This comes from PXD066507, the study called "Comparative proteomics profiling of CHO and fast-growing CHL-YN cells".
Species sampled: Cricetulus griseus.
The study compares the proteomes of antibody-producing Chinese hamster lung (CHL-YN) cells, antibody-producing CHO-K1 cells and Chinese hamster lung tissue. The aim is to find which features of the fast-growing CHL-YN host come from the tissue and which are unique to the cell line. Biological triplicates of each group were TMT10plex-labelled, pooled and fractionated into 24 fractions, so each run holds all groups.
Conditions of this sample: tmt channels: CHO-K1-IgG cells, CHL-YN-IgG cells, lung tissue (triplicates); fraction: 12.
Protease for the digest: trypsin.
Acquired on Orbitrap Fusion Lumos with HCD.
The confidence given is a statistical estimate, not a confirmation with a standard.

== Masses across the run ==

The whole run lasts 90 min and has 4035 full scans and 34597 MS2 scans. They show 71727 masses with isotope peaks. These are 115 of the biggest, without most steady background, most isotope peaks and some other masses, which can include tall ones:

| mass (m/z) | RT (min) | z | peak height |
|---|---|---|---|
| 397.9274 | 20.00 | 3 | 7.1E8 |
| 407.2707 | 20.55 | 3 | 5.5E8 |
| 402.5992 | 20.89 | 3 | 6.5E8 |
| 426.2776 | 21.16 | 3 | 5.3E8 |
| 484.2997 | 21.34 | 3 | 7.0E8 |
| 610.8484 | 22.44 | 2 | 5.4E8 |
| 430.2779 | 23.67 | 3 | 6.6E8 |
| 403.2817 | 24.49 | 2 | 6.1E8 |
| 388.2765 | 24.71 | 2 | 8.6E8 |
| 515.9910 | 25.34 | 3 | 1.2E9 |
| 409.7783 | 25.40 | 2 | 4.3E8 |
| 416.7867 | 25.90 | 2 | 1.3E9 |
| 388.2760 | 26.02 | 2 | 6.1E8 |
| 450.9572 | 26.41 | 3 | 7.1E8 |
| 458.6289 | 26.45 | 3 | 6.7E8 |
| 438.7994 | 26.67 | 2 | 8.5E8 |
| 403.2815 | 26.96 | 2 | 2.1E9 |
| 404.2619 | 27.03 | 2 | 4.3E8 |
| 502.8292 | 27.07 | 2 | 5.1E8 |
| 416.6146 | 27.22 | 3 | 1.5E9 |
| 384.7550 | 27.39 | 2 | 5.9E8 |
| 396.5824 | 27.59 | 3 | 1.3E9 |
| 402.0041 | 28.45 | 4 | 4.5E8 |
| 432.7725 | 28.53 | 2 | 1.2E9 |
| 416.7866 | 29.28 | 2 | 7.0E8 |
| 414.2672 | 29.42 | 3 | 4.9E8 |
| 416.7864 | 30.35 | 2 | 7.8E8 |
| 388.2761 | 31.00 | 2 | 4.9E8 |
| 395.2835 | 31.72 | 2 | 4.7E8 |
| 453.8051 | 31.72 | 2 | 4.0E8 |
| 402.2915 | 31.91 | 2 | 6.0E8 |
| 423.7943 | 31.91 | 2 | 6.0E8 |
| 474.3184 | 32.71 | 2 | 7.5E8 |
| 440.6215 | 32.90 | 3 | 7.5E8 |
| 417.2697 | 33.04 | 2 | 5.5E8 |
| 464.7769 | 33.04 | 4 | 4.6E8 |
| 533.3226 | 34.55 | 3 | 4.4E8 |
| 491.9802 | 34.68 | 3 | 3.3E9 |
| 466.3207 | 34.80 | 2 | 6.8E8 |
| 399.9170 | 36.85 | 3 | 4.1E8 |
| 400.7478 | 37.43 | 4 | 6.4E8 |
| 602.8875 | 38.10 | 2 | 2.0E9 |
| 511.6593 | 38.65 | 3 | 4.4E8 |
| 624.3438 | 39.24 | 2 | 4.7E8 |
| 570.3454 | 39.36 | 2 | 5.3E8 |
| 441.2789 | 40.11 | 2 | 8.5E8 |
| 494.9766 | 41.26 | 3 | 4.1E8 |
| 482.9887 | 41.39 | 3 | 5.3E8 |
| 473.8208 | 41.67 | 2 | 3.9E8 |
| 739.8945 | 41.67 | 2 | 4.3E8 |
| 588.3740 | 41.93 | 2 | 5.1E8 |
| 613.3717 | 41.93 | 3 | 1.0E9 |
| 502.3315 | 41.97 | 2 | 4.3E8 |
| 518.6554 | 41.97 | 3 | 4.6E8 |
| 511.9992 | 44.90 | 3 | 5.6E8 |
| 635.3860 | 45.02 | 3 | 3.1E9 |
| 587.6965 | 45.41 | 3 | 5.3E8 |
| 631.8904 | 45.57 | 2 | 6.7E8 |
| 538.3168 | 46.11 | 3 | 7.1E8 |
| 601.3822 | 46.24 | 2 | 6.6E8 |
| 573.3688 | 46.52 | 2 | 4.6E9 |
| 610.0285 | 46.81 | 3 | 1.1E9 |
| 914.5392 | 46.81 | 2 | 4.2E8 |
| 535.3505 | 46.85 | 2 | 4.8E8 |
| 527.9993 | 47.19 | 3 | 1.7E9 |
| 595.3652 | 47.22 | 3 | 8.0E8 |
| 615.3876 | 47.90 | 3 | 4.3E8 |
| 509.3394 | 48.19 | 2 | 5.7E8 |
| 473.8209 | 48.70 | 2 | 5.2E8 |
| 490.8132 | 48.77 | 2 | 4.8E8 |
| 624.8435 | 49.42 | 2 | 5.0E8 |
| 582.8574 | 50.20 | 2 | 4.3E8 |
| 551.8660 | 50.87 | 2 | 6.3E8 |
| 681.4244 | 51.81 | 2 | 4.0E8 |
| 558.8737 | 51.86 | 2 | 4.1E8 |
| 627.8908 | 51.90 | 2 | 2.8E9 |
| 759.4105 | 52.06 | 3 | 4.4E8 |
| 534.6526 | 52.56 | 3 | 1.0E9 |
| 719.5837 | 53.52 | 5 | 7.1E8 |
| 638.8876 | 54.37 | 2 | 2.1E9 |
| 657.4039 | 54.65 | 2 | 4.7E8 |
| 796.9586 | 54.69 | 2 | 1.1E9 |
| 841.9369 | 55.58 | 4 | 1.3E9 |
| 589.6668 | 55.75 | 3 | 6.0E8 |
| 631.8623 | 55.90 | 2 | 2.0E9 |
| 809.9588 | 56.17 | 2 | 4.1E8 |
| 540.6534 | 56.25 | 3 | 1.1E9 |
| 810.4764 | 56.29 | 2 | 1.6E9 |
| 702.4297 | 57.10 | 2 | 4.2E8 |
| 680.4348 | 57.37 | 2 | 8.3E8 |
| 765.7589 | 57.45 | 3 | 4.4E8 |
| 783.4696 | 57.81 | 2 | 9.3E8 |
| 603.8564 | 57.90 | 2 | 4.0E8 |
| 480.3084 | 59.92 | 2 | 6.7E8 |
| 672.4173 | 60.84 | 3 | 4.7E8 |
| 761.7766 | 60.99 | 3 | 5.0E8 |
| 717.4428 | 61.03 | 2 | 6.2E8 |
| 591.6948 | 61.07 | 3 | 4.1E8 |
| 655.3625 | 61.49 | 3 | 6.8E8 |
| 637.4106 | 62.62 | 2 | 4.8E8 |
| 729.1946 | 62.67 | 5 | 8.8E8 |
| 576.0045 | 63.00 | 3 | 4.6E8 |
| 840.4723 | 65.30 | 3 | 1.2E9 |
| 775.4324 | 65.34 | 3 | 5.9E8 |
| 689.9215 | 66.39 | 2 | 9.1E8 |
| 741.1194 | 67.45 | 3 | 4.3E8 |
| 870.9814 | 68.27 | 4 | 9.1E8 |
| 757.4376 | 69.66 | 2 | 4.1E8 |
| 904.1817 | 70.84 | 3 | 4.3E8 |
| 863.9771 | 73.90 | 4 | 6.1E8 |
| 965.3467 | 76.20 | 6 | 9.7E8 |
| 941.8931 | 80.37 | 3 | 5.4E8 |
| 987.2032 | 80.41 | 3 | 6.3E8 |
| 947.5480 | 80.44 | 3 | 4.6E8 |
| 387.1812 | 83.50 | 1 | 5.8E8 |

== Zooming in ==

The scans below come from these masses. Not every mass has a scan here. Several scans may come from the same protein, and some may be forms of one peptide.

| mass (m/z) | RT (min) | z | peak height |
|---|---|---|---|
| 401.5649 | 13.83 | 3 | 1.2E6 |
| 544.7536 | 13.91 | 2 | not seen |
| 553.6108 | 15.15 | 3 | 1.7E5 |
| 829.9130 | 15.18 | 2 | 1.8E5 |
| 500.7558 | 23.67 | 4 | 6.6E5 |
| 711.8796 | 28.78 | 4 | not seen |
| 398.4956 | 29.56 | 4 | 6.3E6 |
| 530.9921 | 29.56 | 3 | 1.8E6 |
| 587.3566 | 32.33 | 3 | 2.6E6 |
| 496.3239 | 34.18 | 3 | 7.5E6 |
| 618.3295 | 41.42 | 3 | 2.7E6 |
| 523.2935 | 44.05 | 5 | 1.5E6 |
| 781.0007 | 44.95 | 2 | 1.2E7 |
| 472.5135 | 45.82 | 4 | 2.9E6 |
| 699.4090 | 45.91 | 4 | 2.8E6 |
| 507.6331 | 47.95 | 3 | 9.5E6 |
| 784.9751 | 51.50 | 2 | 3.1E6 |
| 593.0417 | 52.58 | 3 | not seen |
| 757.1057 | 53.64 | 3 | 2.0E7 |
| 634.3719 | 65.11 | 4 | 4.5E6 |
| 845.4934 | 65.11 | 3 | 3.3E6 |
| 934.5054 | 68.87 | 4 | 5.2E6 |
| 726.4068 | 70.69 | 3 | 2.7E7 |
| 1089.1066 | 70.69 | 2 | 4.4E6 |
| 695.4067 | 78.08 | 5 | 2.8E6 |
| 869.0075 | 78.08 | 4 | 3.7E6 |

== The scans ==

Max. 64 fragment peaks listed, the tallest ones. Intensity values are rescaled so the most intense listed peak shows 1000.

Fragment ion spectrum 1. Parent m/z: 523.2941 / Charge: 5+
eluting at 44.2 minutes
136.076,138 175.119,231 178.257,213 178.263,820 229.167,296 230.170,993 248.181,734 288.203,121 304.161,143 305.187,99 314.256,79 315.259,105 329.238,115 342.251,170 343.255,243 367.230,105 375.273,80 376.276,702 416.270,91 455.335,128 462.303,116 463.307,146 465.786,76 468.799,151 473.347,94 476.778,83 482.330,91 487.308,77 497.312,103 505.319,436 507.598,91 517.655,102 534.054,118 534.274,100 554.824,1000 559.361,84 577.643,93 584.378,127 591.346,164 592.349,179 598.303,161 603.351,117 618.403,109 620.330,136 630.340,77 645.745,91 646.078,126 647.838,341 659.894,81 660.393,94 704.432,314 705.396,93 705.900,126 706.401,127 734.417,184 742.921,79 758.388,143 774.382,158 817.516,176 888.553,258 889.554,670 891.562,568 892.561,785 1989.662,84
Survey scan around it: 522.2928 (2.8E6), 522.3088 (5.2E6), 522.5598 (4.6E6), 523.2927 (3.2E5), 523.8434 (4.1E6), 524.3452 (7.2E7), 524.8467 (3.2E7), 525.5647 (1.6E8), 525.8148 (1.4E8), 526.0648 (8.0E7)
Peptide: [+229.1629]-VSYK[+229.1629]GDPIVQHRPMLEER (high)
Protein: Signal transducer and activator of transcription (I79_011713, G3HLW9)
Peak annotations: y1 (175.119), y2 (304.161), y6 (774.382), y8(2+) (534.274), y9(2+) (598.303), y10(2+) (647.838), b1 (329.238), b2 (416.270), b4(2+) (468.799), b5(2+) (497.312), b6(2+) (554.824), b7(2+) (603.351), b8(2+) (659.894), imm(Y) (136.076), intact tag (230.170), b8(2+) iso1 (660.393)

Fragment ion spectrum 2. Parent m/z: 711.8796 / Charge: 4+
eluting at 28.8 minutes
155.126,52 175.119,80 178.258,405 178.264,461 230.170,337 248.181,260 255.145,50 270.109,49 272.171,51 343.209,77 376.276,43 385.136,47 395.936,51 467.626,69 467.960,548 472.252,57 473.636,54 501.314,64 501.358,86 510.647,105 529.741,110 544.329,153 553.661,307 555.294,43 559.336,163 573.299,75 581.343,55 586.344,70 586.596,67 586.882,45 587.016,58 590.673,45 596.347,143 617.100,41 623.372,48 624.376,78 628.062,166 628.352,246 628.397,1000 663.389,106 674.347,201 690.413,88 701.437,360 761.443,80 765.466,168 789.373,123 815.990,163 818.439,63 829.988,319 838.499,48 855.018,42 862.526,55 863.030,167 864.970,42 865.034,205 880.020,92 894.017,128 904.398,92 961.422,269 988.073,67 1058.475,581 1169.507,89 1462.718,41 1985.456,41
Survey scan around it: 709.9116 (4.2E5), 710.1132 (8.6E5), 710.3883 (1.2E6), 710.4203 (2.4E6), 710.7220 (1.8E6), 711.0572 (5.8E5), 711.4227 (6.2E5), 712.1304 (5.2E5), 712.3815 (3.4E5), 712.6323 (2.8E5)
Peptide: [+229.1629]-K[+229.1629]GK[+229.1629]PSTDQEQPGDDTTEAPR (high)
Protein: Endoplasmic reticulum lectin (Os9, A0A9J7H8W3)
Peak annotations: y1 (175.119), y2 (272.171), y3 (343.209), y4 (472.252), y5 (573.299), y6 (674.347), y7 (789.373), y8 (904.398), y9 (961.422), y10 (1058.475), y10(2+) (529.741), b3(2+) (501.358), b5(3+) (395.936), b7(2+) (701.437), b7(3+) (467.960), b8(2+) (765.466), b8(3+) (510.647), b9(2+) (829.988), b9(3+) (553.661), b10(2+) (894.017), b10(3+) (596.347), y2-17 (255.145), y5-18 (555.294), y11-17 (1169.507), internal PGD (270.109), internal PGDD (385.136), intact tag (230.170)

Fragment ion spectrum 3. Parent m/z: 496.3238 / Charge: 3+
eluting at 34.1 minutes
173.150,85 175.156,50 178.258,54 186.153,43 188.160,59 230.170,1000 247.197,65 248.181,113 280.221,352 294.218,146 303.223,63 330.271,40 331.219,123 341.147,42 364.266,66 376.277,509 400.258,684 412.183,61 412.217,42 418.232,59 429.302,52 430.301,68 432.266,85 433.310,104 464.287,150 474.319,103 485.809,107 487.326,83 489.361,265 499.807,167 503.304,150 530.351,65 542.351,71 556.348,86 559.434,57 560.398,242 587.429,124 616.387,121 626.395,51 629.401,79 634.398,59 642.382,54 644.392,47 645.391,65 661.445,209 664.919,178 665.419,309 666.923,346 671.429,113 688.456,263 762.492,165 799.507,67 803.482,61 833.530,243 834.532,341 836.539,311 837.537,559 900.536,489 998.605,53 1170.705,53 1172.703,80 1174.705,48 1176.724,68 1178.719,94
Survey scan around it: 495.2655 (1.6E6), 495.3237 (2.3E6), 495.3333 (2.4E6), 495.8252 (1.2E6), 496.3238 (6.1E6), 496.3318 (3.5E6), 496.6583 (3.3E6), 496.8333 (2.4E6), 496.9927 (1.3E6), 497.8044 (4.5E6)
Peptide: [+229.1629]-K[+229.1629]PDQAIK[+229.1629] (high)
Protein: Acylamino-acid-releasing enzyme (Apeh, G3H8F2)
Peak annotations: y1 (376.277), y2 (489.361), y3 (560.398), y4 (688.456), y5 (803.482), y6 (900.536), b1 (587.429), b1(2+) (294.218), b3 (799.507), b3(2+) (400.258), b4(2+) (464.287), b5 (998.605), b5(2+) (499.807), b6(2+) (556.348), y4-17 (671.429), a1 (559.434), internal PDQ (341.147), internal PDQA (412.183), intact tag (230.170)

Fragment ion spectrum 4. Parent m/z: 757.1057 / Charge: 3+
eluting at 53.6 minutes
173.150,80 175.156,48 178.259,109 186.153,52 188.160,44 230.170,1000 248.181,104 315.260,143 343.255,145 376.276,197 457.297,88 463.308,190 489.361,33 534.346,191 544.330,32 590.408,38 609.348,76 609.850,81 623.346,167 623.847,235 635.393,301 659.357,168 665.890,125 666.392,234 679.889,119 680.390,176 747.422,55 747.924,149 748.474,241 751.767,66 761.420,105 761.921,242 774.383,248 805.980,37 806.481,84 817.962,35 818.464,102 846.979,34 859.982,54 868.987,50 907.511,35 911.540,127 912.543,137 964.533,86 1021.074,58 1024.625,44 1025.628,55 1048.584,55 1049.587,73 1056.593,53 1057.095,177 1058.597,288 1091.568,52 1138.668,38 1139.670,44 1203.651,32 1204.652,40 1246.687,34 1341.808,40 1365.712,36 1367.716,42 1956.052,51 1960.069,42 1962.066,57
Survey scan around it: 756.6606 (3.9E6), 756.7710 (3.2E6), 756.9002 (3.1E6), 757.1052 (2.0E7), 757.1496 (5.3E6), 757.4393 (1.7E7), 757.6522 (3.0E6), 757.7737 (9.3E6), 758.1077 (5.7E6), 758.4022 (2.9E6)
Peptide: [+229.1629]-INSDDK[+229.1629]NLYLTASK[+229.1629] (high)
Protein: Ras-related protein Rab-34 (Rab34, G3IGH9)
Peak annotations: y1 (376.276), y2 (463.308), y3 (534.346), y4 (635.393), y5 (748.474), y6 (911.540), y7 (1024.625), y8 (1138.668), y10(2+) (805.980), b1 (343.255), b2 (457.297), b3 (544.330), b4 (659.357), b5 (774.383), b7(2+) (623.346), b8(2+) (679.889), b9(2+) (761.420), b10(2+) (817.962), a1 (315.260), intact tag (230.170), b7(2+) iso1 (623.847), b8(2+) iso1 (680.390), y6 iso1 (912.543), y7 iso1 (1025.628), y8 iso1 (1139.670)

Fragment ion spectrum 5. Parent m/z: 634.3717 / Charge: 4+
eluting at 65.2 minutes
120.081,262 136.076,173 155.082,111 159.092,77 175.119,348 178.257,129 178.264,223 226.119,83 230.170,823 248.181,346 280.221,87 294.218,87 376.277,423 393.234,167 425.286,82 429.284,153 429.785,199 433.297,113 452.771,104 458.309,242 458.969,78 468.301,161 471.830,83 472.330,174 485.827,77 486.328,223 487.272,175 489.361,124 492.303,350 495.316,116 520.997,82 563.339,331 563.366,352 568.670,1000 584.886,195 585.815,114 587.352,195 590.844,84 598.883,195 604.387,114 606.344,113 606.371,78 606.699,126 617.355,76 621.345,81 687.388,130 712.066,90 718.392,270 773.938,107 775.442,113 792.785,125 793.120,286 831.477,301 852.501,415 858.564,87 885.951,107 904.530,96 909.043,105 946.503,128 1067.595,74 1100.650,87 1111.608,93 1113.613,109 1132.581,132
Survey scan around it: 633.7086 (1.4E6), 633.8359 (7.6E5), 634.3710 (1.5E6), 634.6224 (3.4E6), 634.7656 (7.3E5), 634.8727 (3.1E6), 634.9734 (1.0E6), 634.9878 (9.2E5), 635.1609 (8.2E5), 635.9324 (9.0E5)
Peptide: [+229.1629]-K[+229.1629]VTK[+229.1629]EEWDIMEGLIR (high)
Protein: 2,4-dienoyl-CoA reductase [(3E)-enoyl-CoA-producing], mitochondrial (Decr1, A0A8C2MHH5)
Peak annotations: y1 (175.119), y4 (458.309), y5 (587.352), y6 (718.392), y7 (831.477), y8 (946.503), y9 (1132.581), b1(2+) (294.218), b5(3+) (425.286), b6(3+) (468.301), b8(2+) (852.501), b8(3+) (568.670), b9(2+) (909.043), b12(2+) (1067.595), b12(3+) (712.066), imm(W) (159.092), intact tag (230.170)

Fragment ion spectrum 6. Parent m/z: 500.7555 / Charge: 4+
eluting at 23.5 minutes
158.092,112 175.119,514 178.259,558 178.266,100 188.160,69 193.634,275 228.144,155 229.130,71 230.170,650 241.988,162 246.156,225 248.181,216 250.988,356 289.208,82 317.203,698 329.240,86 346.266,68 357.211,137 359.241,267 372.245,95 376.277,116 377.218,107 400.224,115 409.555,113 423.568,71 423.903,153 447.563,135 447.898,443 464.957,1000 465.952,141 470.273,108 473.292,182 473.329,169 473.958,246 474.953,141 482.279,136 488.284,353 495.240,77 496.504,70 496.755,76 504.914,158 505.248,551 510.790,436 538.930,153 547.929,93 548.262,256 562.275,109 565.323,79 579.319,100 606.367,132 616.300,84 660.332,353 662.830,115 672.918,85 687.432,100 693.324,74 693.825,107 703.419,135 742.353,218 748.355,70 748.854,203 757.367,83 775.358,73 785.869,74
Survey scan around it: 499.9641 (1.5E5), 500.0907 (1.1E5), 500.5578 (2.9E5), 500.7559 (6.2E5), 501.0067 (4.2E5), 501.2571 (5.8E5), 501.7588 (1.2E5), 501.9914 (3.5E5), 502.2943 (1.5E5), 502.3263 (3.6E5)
Peptide: [+229.1629]-SPSPGRREEDGDELAR (fairly high)
Protein: Oxygen-dependent coproporphyrinogen-III oxidase, mitochondrial (Cpox, A0A8C2M310)
Peak annotations: y1 (175.119), y2 (246.156), y3 (359.241), y4 (488.284), y6 (660.332), y7 (775.358), b1 (317.203), b10(3+) (447.563), b12(3+) (504.914), b13(3+) (547.929), y1-17 (158.092), y2-18 (228.144), y2-17 (229.130), y4-18 (470.273), y12-17(2+) (693.324), b12-17(2+) (748.355), a1 (289.208), a3 (473.292), precursor-17(4+) (496.504), intact tag (230.170), precursor-17(4+) iso1 (496.755), y12-17(2+) iso1 (693.825)

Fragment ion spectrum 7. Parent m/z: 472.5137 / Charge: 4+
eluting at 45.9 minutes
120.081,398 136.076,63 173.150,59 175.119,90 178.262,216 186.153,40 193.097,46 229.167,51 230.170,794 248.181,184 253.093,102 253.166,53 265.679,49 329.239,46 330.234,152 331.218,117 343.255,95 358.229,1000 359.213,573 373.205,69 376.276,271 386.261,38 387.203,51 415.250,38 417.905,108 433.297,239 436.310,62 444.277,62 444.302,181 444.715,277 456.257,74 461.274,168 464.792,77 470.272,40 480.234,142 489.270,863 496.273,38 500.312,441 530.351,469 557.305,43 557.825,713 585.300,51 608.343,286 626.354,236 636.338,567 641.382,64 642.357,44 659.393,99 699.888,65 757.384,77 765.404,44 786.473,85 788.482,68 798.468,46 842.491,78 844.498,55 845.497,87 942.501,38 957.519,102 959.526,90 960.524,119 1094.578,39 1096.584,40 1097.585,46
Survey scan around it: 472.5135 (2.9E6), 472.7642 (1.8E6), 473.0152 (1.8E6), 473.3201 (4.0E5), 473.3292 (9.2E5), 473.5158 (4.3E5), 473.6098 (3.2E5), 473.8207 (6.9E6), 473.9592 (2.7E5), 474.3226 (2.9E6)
Peptide: [+229.1629]-QMFHDALREPGK[+229.1629] (high)
Protein: Interferon regulatory factor 2-binding protein 1 (LOC113837300, A0A8C2MC55)
Peak annotations: y1 (376.276), y2 (433.297), y3 (530.351), y3(2+) (265.679), y4 (659.393), y6(2+) (464.792), y7(2+) (500.312), y8(2+) (557.825), y9(2+) (626.354), y9(3+) (417.905), y10(2+) (699.888), y11(2+) (765.404), b1 (358.229), b2 (489.270), b3 (636.338), b4(2+) (387.203), b5(2+) (444.715), b6(2+) (480.234), y4-18 (641.382), y5-17 (798.468), a1 (330.234), a2 (461.274), a3 (608.343), internal HD (253.093), internal DALR (456.257), internal ALRE (470.272), imm(F) (120.081), intact tag (230.170)

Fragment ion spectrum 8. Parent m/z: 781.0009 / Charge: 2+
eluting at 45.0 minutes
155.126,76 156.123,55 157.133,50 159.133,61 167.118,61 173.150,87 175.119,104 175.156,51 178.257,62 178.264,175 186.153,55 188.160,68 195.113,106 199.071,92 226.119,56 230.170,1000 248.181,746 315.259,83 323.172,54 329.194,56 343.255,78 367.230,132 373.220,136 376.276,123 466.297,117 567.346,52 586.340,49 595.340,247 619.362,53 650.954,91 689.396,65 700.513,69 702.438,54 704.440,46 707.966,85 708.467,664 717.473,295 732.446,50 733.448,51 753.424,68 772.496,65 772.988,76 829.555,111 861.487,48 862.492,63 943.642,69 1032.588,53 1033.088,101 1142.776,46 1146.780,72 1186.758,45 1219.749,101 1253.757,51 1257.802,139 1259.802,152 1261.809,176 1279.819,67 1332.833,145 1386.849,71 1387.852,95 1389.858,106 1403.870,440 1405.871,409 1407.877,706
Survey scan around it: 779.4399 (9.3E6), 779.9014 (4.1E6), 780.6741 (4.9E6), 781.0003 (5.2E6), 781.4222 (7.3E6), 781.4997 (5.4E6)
Peptide: [+229.1629]-IK[+229.1629]ELQDK[+229.1629] (very low) or [+229.1629]-LK[+229.1629]ENIEK[+229.1629] (very low)
Protein: Coiled-coil domain-containing protein 171 isoform X3 (LOC100756343, A0A9J7K4M2), if the peptide is right
Peak annotations, taking the likeliest candidate: y1 (376.276), y3 (619.362), y4 (732.446), y5 (861.487), b1 (343.255), b2 (700.513), b3 (829.555), a1 (315.259), intact tag (230.170)

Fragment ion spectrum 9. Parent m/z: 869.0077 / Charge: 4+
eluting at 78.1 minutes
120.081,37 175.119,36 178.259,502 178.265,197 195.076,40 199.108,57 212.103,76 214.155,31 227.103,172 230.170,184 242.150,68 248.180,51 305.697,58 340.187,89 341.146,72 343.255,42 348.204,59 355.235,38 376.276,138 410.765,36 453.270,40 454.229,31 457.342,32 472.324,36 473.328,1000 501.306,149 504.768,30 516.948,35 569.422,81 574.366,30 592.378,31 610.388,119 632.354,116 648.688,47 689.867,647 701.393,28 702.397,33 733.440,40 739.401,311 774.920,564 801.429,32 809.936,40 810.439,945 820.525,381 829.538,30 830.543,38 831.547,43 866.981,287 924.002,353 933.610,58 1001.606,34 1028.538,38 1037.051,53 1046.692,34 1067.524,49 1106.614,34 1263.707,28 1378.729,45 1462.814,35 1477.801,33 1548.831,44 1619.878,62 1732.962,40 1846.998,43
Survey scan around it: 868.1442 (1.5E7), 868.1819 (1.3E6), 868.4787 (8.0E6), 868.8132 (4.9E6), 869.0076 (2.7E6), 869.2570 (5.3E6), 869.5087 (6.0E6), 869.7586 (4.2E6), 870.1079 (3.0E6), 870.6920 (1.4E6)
Peptide: [+229.1629]-GK[+229.1629]EIDFDDVAAINPELLQLLPLHPK[+229.1629] (high)
Protein: Kinesin-like protein KIF2C (KIF2C, P70096)
Peak annotations: y1 (376.276), y2 (473.328), y3 (610.388), y3(2+) (305.697), y5 (820.525), y5(2+) (410.765), y6 (933.610), y7 (1046.692), b5 (1001.606), b5(2+) (501.306), b7 (1263.707), b7(2+) (632.354), b8 (1378.729), b8(2+) (689.867), b9 (1477.801), b9(2+) (739.401), b10 (1548.831), b10(2+) (774.920), b11 (1619.878), b11(2+) (810.439), b12 (1732.962), b12(2+) (866.981), b13 (1846.998), b13(2+) (924.002), b15(2+) (1037.051), y3-18 (592.378), b11-18(2+) (801.429), b15-17(2+) (1028.538), internal PE-28 (199.108), internal NP (212.103), internal LQ-28 (214.155), internal PE (227.103), internal LQ (242.150), internal PEL (340.187), internal NPE (341.146), internal PLH (348.204), internal LLQ (355.235), internal PELL (453.270), internal INPE (454.229), imm(F) (120.081), intact tag (230.170)

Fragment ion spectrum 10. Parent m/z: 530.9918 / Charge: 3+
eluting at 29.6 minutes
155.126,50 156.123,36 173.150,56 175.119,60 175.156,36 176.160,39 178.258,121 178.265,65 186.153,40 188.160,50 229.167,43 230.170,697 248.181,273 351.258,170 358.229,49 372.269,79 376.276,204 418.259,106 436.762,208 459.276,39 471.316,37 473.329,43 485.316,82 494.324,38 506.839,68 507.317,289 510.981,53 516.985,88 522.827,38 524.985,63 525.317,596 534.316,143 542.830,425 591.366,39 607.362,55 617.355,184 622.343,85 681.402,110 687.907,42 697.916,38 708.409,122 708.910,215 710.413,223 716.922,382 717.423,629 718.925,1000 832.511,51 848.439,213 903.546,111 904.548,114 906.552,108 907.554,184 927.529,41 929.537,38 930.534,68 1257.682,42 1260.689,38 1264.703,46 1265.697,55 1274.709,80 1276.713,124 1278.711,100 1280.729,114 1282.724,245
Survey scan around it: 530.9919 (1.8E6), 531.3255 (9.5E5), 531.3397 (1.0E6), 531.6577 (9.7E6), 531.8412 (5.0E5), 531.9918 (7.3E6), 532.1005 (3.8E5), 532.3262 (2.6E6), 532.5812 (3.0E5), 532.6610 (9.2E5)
Peptide: [+229.1629]-K[+229.1629]RPEDMK[+229.1629] (high)
Protein: Oxygen-dependent coproporphyrinogen-III oxidase, mitochondrial (Cpox, A0A8C2M310)
Peak annotations: y1 (376.276), y2 (507.317), y3 (622.343), y5 (848.439), b2(2+) (372.269), b4(2+) (485.316), b5(2+) (542.830), b5-17(2+) (534.316), precursor-18(3+) (524.985), precursor-17(3+) (525.317), intact tag (230.170)

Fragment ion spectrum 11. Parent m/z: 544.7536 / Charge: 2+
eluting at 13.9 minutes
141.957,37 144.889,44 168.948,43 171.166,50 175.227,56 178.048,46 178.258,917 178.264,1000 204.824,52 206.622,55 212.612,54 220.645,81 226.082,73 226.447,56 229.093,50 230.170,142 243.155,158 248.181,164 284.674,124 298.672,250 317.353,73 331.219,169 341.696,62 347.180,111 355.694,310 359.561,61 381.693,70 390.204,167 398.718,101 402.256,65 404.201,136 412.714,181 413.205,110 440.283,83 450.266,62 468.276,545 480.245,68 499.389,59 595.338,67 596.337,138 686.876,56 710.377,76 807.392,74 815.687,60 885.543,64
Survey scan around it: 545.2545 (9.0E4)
Peptide: [+229.1629]-THQNNMD (low)
Protein: Cholinephosphotransferase 1 (Chpt1, A0A8C2LVF9), if the peptide is right
Peak annotations: b1 (331.219), b2 (468.276), b3 (596.337), b4 (710.377), b4(2+) (355.694), b5(2+) (412.714), b2-18 (450.266), b4-17(2+) (347.180), b5-17 (807.392), b5-17(2+) (404.201), a2 (440.283), intact tag (230.170)

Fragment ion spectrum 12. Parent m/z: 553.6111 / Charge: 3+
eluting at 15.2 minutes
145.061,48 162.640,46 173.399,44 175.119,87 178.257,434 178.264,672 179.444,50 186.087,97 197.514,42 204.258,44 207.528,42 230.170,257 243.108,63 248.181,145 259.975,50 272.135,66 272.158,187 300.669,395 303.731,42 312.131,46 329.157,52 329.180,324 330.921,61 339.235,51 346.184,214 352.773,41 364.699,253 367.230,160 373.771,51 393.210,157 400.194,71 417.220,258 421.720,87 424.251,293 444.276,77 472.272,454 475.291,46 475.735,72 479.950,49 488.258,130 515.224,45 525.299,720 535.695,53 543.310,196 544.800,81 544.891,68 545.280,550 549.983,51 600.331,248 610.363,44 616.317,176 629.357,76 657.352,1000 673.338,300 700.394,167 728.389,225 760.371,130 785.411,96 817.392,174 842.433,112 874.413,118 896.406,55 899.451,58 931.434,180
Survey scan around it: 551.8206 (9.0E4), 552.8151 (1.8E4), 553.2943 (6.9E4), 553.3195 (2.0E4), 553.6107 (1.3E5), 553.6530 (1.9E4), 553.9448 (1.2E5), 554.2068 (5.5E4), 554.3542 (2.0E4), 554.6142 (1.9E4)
Peptide: [+229.1629]-GGGAAGGAGGGSGAGAAGGGR (high)
Protein: Kelch domain-containing protein 10 (Klhdc10, A0A8C2LIL3)
Peak annotations: y1 (175.119), y4 (346.184), y5 (417.220), y6 (488.258), y7 (545.280), y8 (616.317), y9 (673.338), y10 (760.371), y11 (817.392), y12 (874.413), y13 (931.434), b4 (472.272), b5 (543.310), b6 (600.331), b7 (657.352), b8 (728.389), b9 (785.411), b10 (842.433), b11 (899.451), y3-17 (272.135), y4-17 (329.157), y5-17 (400.194), b5-18 (525.299), a4 (444.276), a7 (629.357), a8 (700.394), internal GS (145.061), internal GGA (186.087), internal GGAG (243.108), intact tag (230.170)

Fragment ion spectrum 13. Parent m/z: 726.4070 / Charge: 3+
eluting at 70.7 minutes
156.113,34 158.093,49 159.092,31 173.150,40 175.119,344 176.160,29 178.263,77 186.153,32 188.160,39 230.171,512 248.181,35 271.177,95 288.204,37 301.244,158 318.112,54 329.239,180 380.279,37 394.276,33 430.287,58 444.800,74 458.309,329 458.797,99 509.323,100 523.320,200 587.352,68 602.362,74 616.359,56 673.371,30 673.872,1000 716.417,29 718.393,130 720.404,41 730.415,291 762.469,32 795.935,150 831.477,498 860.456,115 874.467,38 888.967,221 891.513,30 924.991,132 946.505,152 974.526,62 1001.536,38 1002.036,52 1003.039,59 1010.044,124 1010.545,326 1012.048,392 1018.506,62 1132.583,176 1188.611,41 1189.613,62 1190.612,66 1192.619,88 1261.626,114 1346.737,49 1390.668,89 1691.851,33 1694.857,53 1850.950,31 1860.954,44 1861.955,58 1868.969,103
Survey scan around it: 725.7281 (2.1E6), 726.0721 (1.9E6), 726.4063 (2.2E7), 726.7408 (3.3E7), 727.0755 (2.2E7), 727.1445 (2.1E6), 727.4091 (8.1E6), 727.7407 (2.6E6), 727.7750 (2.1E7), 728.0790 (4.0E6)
Compared with scan 5, this peptide measures about 357.26 Da lighter. Shared peaks include scan 5's y1, y4, y5, y6, y7, y8 and y9. Moved by the same mass, divided by the ion's charge: scan 5's b8(2+) to 673.872 (b7(2+) here), b9(2+) to 730.415 (b8(2+) here), b12(2+) to 888.967 (b11(2+) here).
Peptide: [+229.1629]-VTK[+229.1629]EEWDIMEGLIR (high)
Protein: 2,4-dienoyl-CoA reductase [(3E)-enoyl-CoA-producing], mitochondrial (Decr1, A0A8C2MHH5)
Peak annotations: y1 (175.119), y2 (288.204), y4 (458.309), y5 (587.352), y6 (718.393), y7 (831.477), y8 (946.505), y9 (1132.583), y10 (1261.626), y11 (1390.668), y12(2+) (874.467), y13(2+) (924.991), b1 (329.239), b2 (430.287), b3(2+) (394.276), b4(2+) (458.797), b5(2+) (523.320), b6(2+) (616.359), b7 (1346.737), b7(2+) (673.872), b8(2+) (730.415), b9(2+) (795.935), b10(2+) (860.456), b11(2+) (888.967), y1-17 (158.093), y2-17 (271.177), a1 (301.244), precursor-18(3+) (720.404), internal MEG (318.112), imm(W) (159.092), intact tag (230.171)

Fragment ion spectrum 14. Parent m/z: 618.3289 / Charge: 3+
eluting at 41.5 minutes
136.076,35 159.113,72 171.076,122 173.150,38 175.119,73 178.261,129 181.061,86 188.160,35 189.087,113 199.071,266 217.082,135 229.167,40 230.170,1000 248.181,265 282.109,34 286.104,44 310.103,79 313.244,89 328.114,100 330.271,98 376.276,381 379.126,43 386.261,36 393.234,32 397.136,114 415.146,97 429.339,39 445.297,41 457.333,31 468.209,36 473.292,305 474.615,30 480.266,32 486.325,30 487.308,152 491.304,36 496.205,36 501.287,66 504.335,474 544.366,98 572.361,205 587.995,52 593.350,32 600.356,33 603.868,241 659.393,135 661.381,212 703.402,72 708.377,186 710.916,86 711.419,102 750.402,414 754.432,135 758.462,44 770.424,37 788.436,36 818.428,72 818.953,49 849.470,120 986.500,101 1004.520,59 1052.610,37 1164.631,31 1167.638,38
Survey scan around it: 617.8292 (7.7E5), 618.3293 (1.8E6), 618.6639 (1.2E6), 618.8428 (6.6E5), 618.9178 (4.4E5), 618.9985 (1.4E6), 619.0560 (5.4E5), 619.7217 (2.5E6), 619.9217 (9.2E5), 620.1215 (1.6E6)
Peptide: ESESVDK[+229.1629]VMDQK[+229.1629] (high)
Protein: Heterogeneous nuclear ribonucleoprotein D0 (Hnrnpd, A0A8C2M4Z4)
Peak annotations: y1 (376.276), y2 (504.335), y4 (750.402), y5 (849.470), y6(2+) (603.868), y7(2+) (661.381), y8(2+) (710.916), y9(2+) (754.432), y10(2+) (818.953), b2 (217.082), b7 (1004.520), y2-18 (486.325), y2-17 (487.308), b2-18 (199.071), b3-18 (328.114), b4-18 (415.146), b7-18 (986.500), a2 (189.087), internal K[+229.1629]V-28 (429.339), internal DK[+229.1629]-28 (445.297), internal K[+229.1629]V (457.333), internal DK[+229.1629] (473.292), internal VDK[+229.1629] (572.361), internal SVDK[+229.1629] (659.393), internal DK[+229.1629]VM (703.402), intact tag (230.170), y8(2+) iso1 (711.419)

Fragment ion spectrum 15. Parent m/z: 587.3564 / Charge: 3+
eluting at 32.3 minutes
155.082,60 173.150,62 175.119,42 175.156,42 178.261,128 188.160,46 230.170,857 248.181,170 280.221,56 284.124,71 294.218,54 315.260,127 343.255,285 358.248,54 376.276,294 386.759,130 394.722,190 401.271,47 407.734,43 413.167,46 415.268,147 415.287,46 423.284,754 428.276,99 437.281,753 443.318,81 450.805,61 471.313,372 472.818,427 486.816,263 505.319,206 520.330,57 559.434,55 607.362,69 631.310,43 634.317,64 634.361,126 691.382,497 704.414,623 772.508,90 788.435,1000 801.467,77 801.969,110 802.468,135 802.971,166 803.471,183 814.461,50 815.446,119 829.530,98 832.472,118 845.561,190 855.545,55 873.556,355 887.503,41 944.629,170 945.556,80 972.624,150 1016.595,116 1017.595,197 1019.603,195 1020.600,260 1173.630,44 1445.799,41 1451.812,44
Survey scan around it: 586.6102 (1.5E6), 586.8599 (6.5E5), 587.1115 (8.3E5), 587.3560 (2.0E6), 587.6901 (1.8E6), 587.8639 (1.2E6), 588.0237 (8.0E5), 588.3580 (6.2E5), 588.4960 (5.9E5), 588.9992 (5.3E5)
Peptide: [+229.1629]-K[+229.1629]AGGTVPGEEK[+229.1629] (high)
Protein: Acylamino-acid-releasing enzyme (Apeh, G3H8F2)
Peak annotations: y1 (376.276), y2 (505.319), y3 (634.361), y4 (691.382), y5 (788.435), y5(2+) (394.722), y6 (887.503), y10 (1173.630), b1(2+) (294.218), b3(2+) (358.248), b4 (772.508), b4(2+) (386.759), b5 (873.556), b5(2+) (437.281), b6 (972.624), b6(2+) (486.816), b5-18 (855.545), b5-18(2+) (428.276), a1 (559.434), a5 (845.561), a6 (944.629), internal PGE (284.124), internal PGEE (413.167), intact tag (230.170)
Probably mixed in: [+229.1629]-LQPSGSK[+229.1629]/2 at m/z 587.86, with b2 (471.313), y3 (520.330), y4 (607.362), y5 (704.414), y6 (832.472)

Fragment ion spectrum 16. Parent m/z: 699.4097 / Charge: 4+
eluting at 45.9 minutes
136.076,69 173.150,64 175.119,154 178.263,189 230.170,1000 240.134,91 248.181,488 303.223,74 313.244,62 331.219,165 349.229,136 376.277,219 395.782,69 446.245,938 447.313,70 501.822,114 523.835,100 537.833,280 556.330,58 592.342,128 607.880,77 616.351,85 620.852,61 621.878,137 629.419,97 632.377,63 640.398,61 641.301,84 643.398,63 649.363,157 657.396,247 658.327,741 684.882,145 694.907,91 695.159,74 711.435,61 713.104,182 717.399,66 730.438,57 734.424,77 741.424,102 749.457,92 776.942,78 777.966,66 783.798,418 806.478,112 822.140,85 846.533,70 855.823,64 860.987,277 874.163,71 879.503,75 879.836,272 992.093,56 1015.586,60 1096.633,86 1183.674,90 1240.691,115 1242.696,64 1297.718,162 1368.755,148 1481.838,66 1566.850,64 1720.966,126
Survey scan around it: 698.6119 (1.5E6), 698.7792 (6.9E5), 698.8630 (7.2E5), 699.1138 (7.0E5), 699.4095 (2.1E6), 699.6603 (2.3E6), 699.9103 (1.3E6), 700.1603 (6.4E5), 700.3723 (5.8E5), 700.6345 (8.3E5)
Peptide: [+229.1629]-TN[+0.9840]GLTK[+229.1629]PAALAGGPAK[+229.1629]PGGAGGSR (high)
Protein: Cullin-4A (A0A8C2MMH7)
Peak annotations: y1 (175.119), y8 (658.327), y9 (1015.586), y11 (1183.674), y11(2+) (592.342), y12 (1240.691), y12(2+) (620.852), y13 (1297.718), y13(2+) (649.363), y14 (1368.755), y14(2+) (684.882), y15 (1481.838), y15(2+) (741.424), y16(2+) (776.942), y18 (1720.966), y18(2+) (860.987), y22(3+) (783.798), y23(3+) (822.140), b1 (331.219), b2 (446.245), b4 (616.351), b5 (717.399), b6(2+) (537.833), b8(2+) (621.878), b9(2+) (657.396), b11(2+) (749.457), b12(2+) (777.966), b13(2+) (806.478), b16(3+) (713.104), y8-17 (641.301), a1 (303.223), precursor-18(4+) (694.907), precursor-17(4+) (695.159), internal PAA (240.134), internal GLTK[+229.1629] (629.419), intact tag (230.170)

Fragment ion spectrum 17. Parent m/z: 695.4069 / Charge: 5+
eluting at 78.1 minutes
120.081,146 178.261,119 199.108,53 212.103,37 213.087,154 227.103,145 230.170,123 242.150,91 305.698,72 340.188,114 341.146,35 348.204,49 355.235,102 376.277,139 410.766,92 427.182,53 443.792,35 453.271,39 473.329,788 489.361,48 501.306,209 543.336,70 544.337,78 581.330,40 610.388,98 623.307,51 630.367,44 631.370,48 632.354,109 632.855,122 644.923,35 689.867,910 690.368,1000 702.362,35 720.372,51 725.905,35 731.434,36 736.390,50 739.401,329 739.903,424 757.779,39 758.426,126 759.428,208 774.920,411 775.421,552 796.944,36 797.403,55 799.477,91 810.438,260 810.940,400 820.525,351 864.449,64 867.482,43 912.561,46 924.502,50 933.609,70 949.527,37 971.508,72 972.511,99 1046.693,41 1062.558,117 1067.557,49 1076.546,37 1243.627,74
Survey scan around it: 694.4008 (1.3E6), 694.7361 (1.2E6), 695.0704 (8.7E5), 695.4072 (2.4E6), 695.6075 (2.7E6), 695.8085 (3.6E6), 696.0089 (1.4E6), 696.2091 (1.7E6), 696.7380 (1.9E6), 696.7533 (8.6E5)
Same neutral mass as scan 9, at another charge and at about the same time. The peaks in common include scan 9's y1, y2, y3, y3(2+), y5, y5(2+), y6 and y7.
Peptide: [+229.1629]-GK[+229.1629]EIDFDDVAAINPELLQLLPLHPK[+229.1629] (high)
Protein: Kinesin-like protein KIF2C (KIF2C, P70096)
Peak annotations: y1 (376.277), y2 (473.329), y3 (610.388), y3(2+) (305.698), y5 (820.525), y5(2+) (410.766), y6 (933.609), y7 (1046.693), b4(2+) (443.792), b5(2+) (501.306), b7(2+) (632.354), b8(2+) (689.867), b9(2+) (739.401), b10(2+) (774.920), b11(2+) (810.438), internal PE-28 (199.108), internal NP (212.103), internal PE (227.103), internal LQ (242.150), internal PEL (340.188), internal NPE (341.146), internal PLH (348.204), internal LLQ (355.235), internal PELL (453.271), internal PELLQ (581.330), imm(F) (120.081), intact tag (230.170), b7(2+) iso1 (632.855), b8(2+) iso1 (690.368), b9(2+) iso1 (739.903), b10(2+) iso1 (775.421), b11(2+) iso1 (810.940)

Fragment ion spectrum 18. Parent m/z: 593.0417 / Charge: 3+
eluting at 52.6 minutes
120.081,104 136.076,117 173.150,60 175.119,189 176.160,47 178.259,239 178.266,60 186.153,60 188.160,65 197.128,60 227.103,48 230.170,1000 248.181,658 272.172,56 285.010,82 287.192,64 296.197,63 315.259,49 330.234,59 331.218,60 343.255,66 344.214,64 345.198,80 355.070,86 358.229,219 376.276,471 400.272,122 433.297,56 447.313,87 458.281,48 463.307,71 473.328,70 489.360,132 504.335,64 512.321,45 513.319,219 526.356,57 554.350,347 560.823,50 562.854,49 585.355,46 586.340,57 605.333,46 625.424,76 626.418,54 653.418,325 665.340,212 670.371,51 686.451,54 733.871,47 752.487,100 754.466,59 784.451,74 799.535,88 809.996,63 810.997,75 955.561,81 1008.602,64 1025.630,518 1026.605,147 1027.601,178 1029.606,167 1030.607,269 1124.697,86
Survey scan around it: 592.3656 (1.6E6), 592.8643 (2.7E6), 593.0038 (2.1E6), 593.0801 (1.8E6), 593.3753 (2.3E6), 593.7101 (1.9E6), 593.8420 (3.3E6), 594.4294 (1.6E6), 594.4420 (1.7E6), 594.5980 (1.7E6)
Peptide: [+229.1629]-GAPVVVPELGK[+229.1629]PR (high)
Protein: Nuclear receptor corepressor 2 (I79_015569, G3HX52)
Peak annotations: y1 (175.119), y2 (272.172), y4 (686.451), y5 (799.535), y5(2+) (400.272), y7 (1025.630), y7(2+) (513.319), y8 (1124.697), y8(2+) (562.854), b1 (287.192), b2 (358.229), b4 (554.350), b5 (653.418), b6 (752.487), y7-17 (1008.602), a2 (330.234), a4 (526.356), a5 (625.424), internal PVV (296.197), internal PELGK[+229.1629] (754.466), intact tag (230.170)

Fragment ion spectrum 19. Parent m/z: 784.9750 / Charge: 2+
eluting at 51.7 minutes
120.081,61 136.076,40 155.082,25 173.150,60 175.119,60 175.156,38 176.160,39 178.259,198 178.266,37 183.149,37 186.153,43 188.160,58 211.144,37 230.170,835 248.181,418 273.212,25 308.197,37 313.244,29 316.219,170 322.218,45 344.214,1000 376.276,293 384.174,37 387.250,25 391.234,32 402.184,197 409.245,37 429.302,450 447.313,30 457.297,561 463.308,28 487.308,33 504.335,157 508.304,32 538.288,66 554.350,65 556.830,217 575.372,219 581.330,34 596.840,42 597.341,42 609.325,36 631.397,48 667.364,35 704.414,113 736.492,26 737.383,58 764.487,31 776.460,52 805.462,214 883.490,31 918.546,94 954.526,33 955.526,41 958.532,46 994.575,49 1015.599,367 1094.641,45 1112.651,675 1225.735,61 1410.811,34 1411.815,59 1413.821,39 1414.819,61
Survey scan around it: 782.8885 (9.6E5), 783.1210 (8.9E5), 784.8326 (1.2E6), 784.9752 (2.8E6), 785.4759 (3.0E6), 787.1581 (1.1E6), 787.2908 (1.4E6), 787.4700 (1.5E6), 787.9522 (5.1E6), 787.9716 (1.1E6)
Peptide: [+229.1629]-NLPPLTEAQK[+229.1629] (high)
Protein: COP9 signalosome complex subunit 7a (Cops7a, G3GUN6)
Peak annotations: y1 (376.276), y2 (504.335), y3 (575.372), y4 (704.414), y5 (805.462), y6 (918.546), y7 (1015.599), y7(2+) (508.304), y8 (1112.651), y8(2+) (556.830), y9 (1225.735), b1 (344.214), b2 (457.297), b3 (554.350), b5 (764.487), b7 (994.575), y2-17 (487.308), y8-18 (1094.641), a1 (316.219), a2 (429.302), a5 (736.492), precursor-17(2+) (776.460), internal LP-28 (183.149), internal LP (211.144), internal LPP (308.197), internal PPLT (409.245), internal PPLTE (538.288), internal PPLTEA (609.325), intact tag (230.170)

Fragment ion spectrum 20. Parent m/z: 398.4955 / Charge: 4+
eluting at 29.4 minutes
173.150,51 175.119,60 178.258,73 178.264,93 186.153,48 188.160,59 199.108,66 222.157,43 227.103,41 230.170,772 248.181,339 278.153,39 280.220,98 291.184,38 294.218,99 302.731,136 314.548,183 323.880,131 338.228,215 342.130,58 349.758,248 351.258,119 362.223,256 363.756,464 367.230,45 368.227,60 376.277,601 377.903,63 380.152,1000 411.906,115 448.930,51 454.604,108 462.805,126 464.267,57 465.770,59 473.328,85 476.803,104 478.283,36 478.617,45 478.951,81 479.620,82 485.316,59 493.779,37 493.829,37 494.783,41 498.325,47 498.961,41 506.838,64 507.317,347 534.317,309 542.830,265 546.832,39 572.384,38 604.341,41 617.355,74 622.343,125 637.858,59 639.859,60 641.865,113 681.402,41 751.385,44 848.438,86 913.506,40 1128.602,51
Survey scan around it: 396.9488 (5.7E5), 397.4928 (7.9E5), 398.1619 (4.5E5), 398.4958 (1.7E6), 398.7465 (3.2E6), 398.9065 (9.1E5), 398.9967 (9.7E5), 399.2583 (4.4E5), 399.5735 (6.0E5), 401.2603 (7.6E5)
The same neutral mass as scan 10, at another charge and at about the same time. The peaks in common include scan 10's b4(2+), b5(2+), y1, y2, y3 and y5.
Peptide: [+229.1629]-K[+229.1629]RPEDMK[+229.1629] (high)
Protein: Oxygen-dependent coproporphyrinogen-III oxidase, mitochondrial (Cpox, A0A8C2M310)
Peak annotations: y1 (376.277), y2 (507.317), y3 (622.343), y4 (751.385), y5 (848.438), b1(2+) (294.218), b4(2+) (485.316), b4(3+) (323.880), b5(2+) (542.830), b5(3+) (362.223), b2-17(2+) (363.756), b4-17(2+) (476.803), b5-17(2+) (534.317), internal PED (342.130), intact tag (230.170)

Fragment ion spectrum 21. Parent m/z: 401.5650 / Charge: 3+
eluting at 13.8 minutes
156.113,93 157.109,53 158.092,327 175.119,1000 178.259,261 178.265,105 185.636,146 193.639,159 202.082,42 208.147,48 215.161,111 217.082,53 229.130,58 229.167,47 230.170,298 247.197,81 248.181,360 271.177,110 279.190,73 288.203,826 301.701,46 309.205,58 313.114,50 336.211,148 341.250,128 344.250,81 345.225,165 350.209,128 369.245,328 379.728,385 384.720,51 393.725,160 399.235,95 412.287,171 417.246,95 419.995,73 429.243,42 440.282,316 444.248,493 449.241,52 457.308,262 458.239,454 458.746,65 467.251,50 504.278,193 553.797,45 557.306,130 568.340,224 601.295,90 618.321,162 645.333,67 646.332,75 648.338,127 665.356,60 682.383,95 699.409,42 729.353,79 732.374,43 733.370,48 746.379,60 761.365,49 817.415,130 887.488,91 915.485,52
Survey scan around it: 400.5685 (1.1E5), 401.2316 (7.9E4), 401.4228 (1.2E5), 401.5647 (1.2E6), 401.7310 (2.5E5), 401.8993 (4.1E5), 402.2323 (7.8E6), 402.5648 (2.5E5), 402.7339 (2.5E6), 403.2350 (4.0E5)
Peptide: [+229.1629]-RAQNSEIR (high)
Protein: Kinesin-like protein KIF2C (KIF2C, P70096)
Peak annotations: y1 (175.119), y2 (288.203), y3 (417.246), y4 (504.278), y5 (618.321), y6 (746.379), y7 (817.415), b1(2+) (193.639), b2 (457.308), b4 (699.409), b4(2+) (350.209), b5(2+) (393.725), b6 (915.485), y1-18 (157.109), y1-17 (158.092), y2-17 (271.177), y3-18 (399.235), y5-17 (601.295), y6-17 (729.353), b2-17 (440.282), b3-17 (568.340), b4-17 (682.383), b5-18(2+) (384.720), b6-18(2+) (449.241), a6 (887.488), internal NS (202.082), internal SE (217.082), intact tag (230.170)

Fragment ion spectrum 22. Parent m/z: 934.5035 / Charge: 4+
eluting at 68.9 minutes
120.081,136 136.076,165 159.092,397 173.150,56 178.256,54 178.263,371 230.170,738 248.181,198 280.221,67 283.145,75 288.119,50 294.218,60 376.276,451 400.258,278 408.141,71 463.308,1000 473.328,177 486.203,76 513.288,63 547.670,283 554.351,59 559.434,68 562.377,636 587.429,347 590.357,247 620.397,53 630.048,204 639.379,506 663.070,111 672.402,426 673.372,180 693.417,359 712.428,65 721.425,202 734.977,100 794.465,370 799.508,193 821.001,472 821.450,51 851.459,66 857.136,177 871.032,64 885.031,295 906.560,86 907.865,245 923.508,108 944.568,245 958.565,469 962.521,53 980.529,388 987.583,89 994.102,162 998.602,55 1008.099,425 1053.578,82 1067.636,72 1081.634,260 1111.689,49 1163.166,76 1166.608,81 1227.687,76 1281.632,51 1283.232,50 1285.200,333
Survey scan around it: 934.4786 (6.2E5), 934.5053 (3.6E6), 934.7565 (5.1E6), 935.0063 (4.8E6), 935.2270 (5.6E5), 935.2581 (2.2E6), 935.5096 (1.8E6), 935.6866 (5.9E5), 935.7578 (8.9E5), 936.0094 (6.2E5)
Against scan 3, the neutral mass is about 2248.04 Da heavier. Shared peaks include scan 3's b1, b1(2+), b3, b3(2+), b5 and y1.
Peptide: [+229.1629]-K[+229.1629]PDQAIK[+229.1629]GDQFVFYEDWGETMVSK[+229.1629] (high)
Protein: Acylamino-acid-releasing enzyme (Apeh, G3H8F2)
Peak annotations: y1 (376.276), y2 (463.308), y3 (562.377), y4 (693.417), y5 (794.465), y6 (923.508), y7 (980.529), y8 (1166.608), y9 (1281.632), b1 (587.429), b1(2+) (294.218), b3 (799.508), b3(2+) (400.258), b5 (998.602), b6 (1111.689), b7(2+) (734.977), b9(2+) (821.001), b9(3+) (547.670), b10(2+) (885.031), b10(3+) (590.357), b11(2+) (958.565), b11(3+) (639.379), b12(2+) (1008.099), b12(3+) (672.402), b13(2+) (1081.634), b13(3+) (721.425), b14(2+) (1163.166), b15(2+) (1227.687), b16(2+) (1285.200), b16(3+) (857.136), y7-18 (962.521), a1 (559.434), internal GET (288.119), internal YED (408.141), imm(F) (120.081), imm(Y) (136.076), imm(W) (159.092), intact tag (230.170)

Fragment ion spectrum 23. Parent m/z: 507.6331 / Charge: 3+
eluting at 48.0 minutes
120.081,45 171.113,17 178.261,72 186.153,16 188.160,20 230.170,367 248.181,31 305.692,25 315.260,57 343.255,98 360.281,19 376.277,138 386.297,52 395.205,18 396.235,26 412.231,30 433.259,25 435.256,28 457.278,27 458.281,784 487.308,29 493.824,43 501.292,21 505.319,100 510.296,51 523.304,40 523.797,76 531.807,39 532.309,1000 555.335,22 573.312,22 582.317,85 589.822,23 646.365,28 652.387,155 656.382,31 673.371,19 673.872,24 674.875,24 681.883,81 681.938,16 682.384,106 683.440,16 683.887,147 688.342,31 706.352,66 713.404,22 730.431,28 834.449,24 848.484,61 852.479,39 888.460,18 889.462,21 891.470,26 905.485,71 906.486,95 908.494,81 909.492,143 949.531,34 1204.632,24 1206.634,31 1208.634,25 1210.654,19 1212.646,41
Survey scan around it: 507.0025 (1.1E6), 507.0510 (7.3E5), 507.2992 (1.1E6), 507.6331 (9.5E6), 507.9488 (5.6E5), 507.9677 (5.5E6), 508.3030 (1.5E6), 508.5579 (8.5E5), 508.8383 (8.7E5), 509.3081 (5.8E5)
Peptide: [+229.1629]-LDPTGRFEK[+229.1629] (high)
Protein: 2,4-dienoyl-CoA reductase [(3E)-enoyl-CoA-producing], mitochondrial (Decr1, A0A8C2MHH5)
Peak annotations: y1 (376.277), y2 (505.319), y3 (652.387), y5(2+) (433.259), y7(2+) (532.309), y8(2+) (589.822), b1 (343.255), b2 (458.281), b3 (555.335), b4 (656.382), b5 (713.404), b6(2+) (435.256), b8(2+) (573.312), y2-18 (487.308), y4-17(2+) (396.235), y5-17 (848.484), y6-17 (949.531), y7-18(2+) (523.304), y7-17(2+) (523.797), b6-17 (852.479), a1 (315.260), internal PTGR (412.231), internal PTGRFE (688.342), imm(F) (120.081), intact tag (230.170)

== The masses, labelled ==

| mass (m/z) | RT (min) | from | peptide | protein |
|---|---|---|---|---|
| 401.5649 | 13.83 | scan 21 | [+229.1629]-RAQNSEIR | KIF2C |
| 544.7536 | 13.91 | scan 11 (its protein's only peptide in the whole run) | [+229.1629]-THQNNMD (uncertain) | Chpt1, if the peptide is right (rests on one peptide) |
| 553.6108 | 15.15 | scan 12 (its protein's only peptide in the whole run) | [+229.1629]-GGGAAGGAGGGSGAGAAGGGR | Klhdc10 (rests on one peptide) |
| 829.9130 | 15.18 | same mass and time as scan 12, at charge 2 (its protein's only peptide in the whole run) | [+229.1629]-GGGAAGGAGGGSGAGAAGGGR | Klhdc10 (rests on one peptide) |
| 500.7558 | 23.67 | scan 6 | [+229.1629]-SPSPGRREEDGDELAR | Cpox |
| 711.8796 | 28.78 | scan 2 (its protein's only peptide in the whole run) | [+229.1629]-K[+229.1629]GK[+229.1629]PSTDQEQPGDDTTEAPR | Os9 (rests on one peptide) |
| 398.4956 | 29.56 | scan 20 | [+229.1629]-K[+229.1629]RPEDMK[+229.1629] | Cpox |
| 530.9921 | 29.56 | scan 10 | [+229.1629]-K[+229.1629]RPEDMK[+229.1629] | Cpox |
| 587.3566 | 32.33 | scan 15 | [+229.1629]-K[+229.1629]AGGTVPGEEK[+229.1629] | Apeh |
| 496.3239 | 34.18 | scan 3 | [+229.1629]-K[+229.1629]PDQAIK[+229.1629] | Apeh |
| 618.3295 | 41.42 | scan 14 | ESESVDK[+229.1629]VMDQK[+229.1629] | Hnrnpd |
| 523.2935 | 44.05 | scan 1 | [+229.1629]-VSYK[+229.1629]GDPIVQHRPMLEER | Signal transducer and activator of transcription (G3HLW9) |
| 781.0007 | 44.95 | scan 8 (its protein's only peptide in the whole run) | [+229.1629]-IK[+229.1629]ELQDK[+229.1629] (only a guess) | Coiled-coil domain-containing protein 171 isoform X3 (A0A9J7K4M2), if the peptide is right (rests on one peptide) |
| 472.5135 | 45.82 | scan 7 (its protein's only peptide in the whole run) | [+229.1629]-QMFHDALREPGK[+229.1629] | Interferon regulatory factor 2-binding protein 1 (A0A8C2MC55) (rests on one peptide) |
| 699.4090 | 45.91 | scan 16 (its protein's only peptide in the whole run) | [+229.1629]-TN[+0.9840]GLTK[+229.1629]PAALAGGPAK[+229.1629]PGGAGGSR | Cullin-4A (A0A8C2MMH7) (rests on one peptide) |
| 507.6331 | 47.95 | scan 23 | [+229.1629]-LDPTGRFEK[+229.1629] | Decr1 |
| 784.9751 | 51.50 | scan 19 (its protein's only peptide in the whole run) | [+229.1629]-NLPPLTEAQK[+229.1629] | Cops7a (rests on one peptide) |
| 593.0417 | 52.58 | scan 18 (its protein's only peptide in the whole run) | [+229.1629]-GAPVVVPELGK[+229.1629]PR | Nuclear receptor corepressor 2 (G3HX52) (rests on one peptide) |
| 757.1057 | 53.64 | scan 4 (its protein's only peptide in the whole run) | [+229.1629]-INSDDK[+229.1629]NLYLTASK[+229.1629] | Rab34 (rests on one peptide) |
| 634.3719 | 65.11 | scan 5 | [+229.1629]-K[+229.1629]VTK[+229.1629]EEWDIMEGLIR | Decr1 |
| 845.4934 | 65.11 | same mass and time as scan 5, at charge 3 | [+229.1629]-K[+229.1629]VTK[+229.1629]EEWDIMEGLIR | Decr1 |
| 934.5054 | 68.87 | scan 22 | [+229.1629]-K[+229.1629]PDQAIK[+229.1629]GDQFVFYEDWGETMVSK[+229.1629] | Apeh |
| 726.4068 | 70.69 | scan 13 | [+229.1629]-VTK[+229.1629]EEWDIMEGLIR | Decr1 |
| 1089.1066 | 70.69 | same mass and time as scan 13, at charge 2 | [+229.1629]-VTK[+229.1629]EEWDIMEGLIR | Decr1 |
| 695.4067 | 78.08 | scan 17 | [+229.1629]-GK[+229.1629]EIDFDDVAAINPELLQLLPLHPK[+229.1629] | KIF2C |
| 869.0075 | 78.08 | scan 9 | [+229.1629]-GK[+229.1629]EIDFDDVAAINPELLQLLPLHPK[+229.1629] | KIF2C |

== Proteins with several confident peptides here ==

- Scans 3, 15 and 22: 3 peptides of Acylamino-acid-releasing enzyme (Apeh, G3H8F2). These scans cover residues 108-118 and 196-219 of its 732 residues.
- Scans 5, 13 and 23: 3 peptides of 2,4-dienoyl-CoA reductase [(3E)-enoyl-CoA-producing], mitochondrial (Decr1, A0A8C2MHH5). These scans cover residues 252-260 and 316-330 of its 335 residues.
- Scans 6, 10 and 20: 2 peptides of Oxygen-dependent coproporphyrinogen-III oxidase, mitochondrial (Cpox, A0A8C2M310). These scans cover residues 99-114 and 132-138 of its 443 residues.
- Scans 9, 17 and 21: 2 peptides of Kinesin-like protein KIF2C (KIF2C, P70096). These scans cover residues 50-74 and 203-210 of its 718 residues.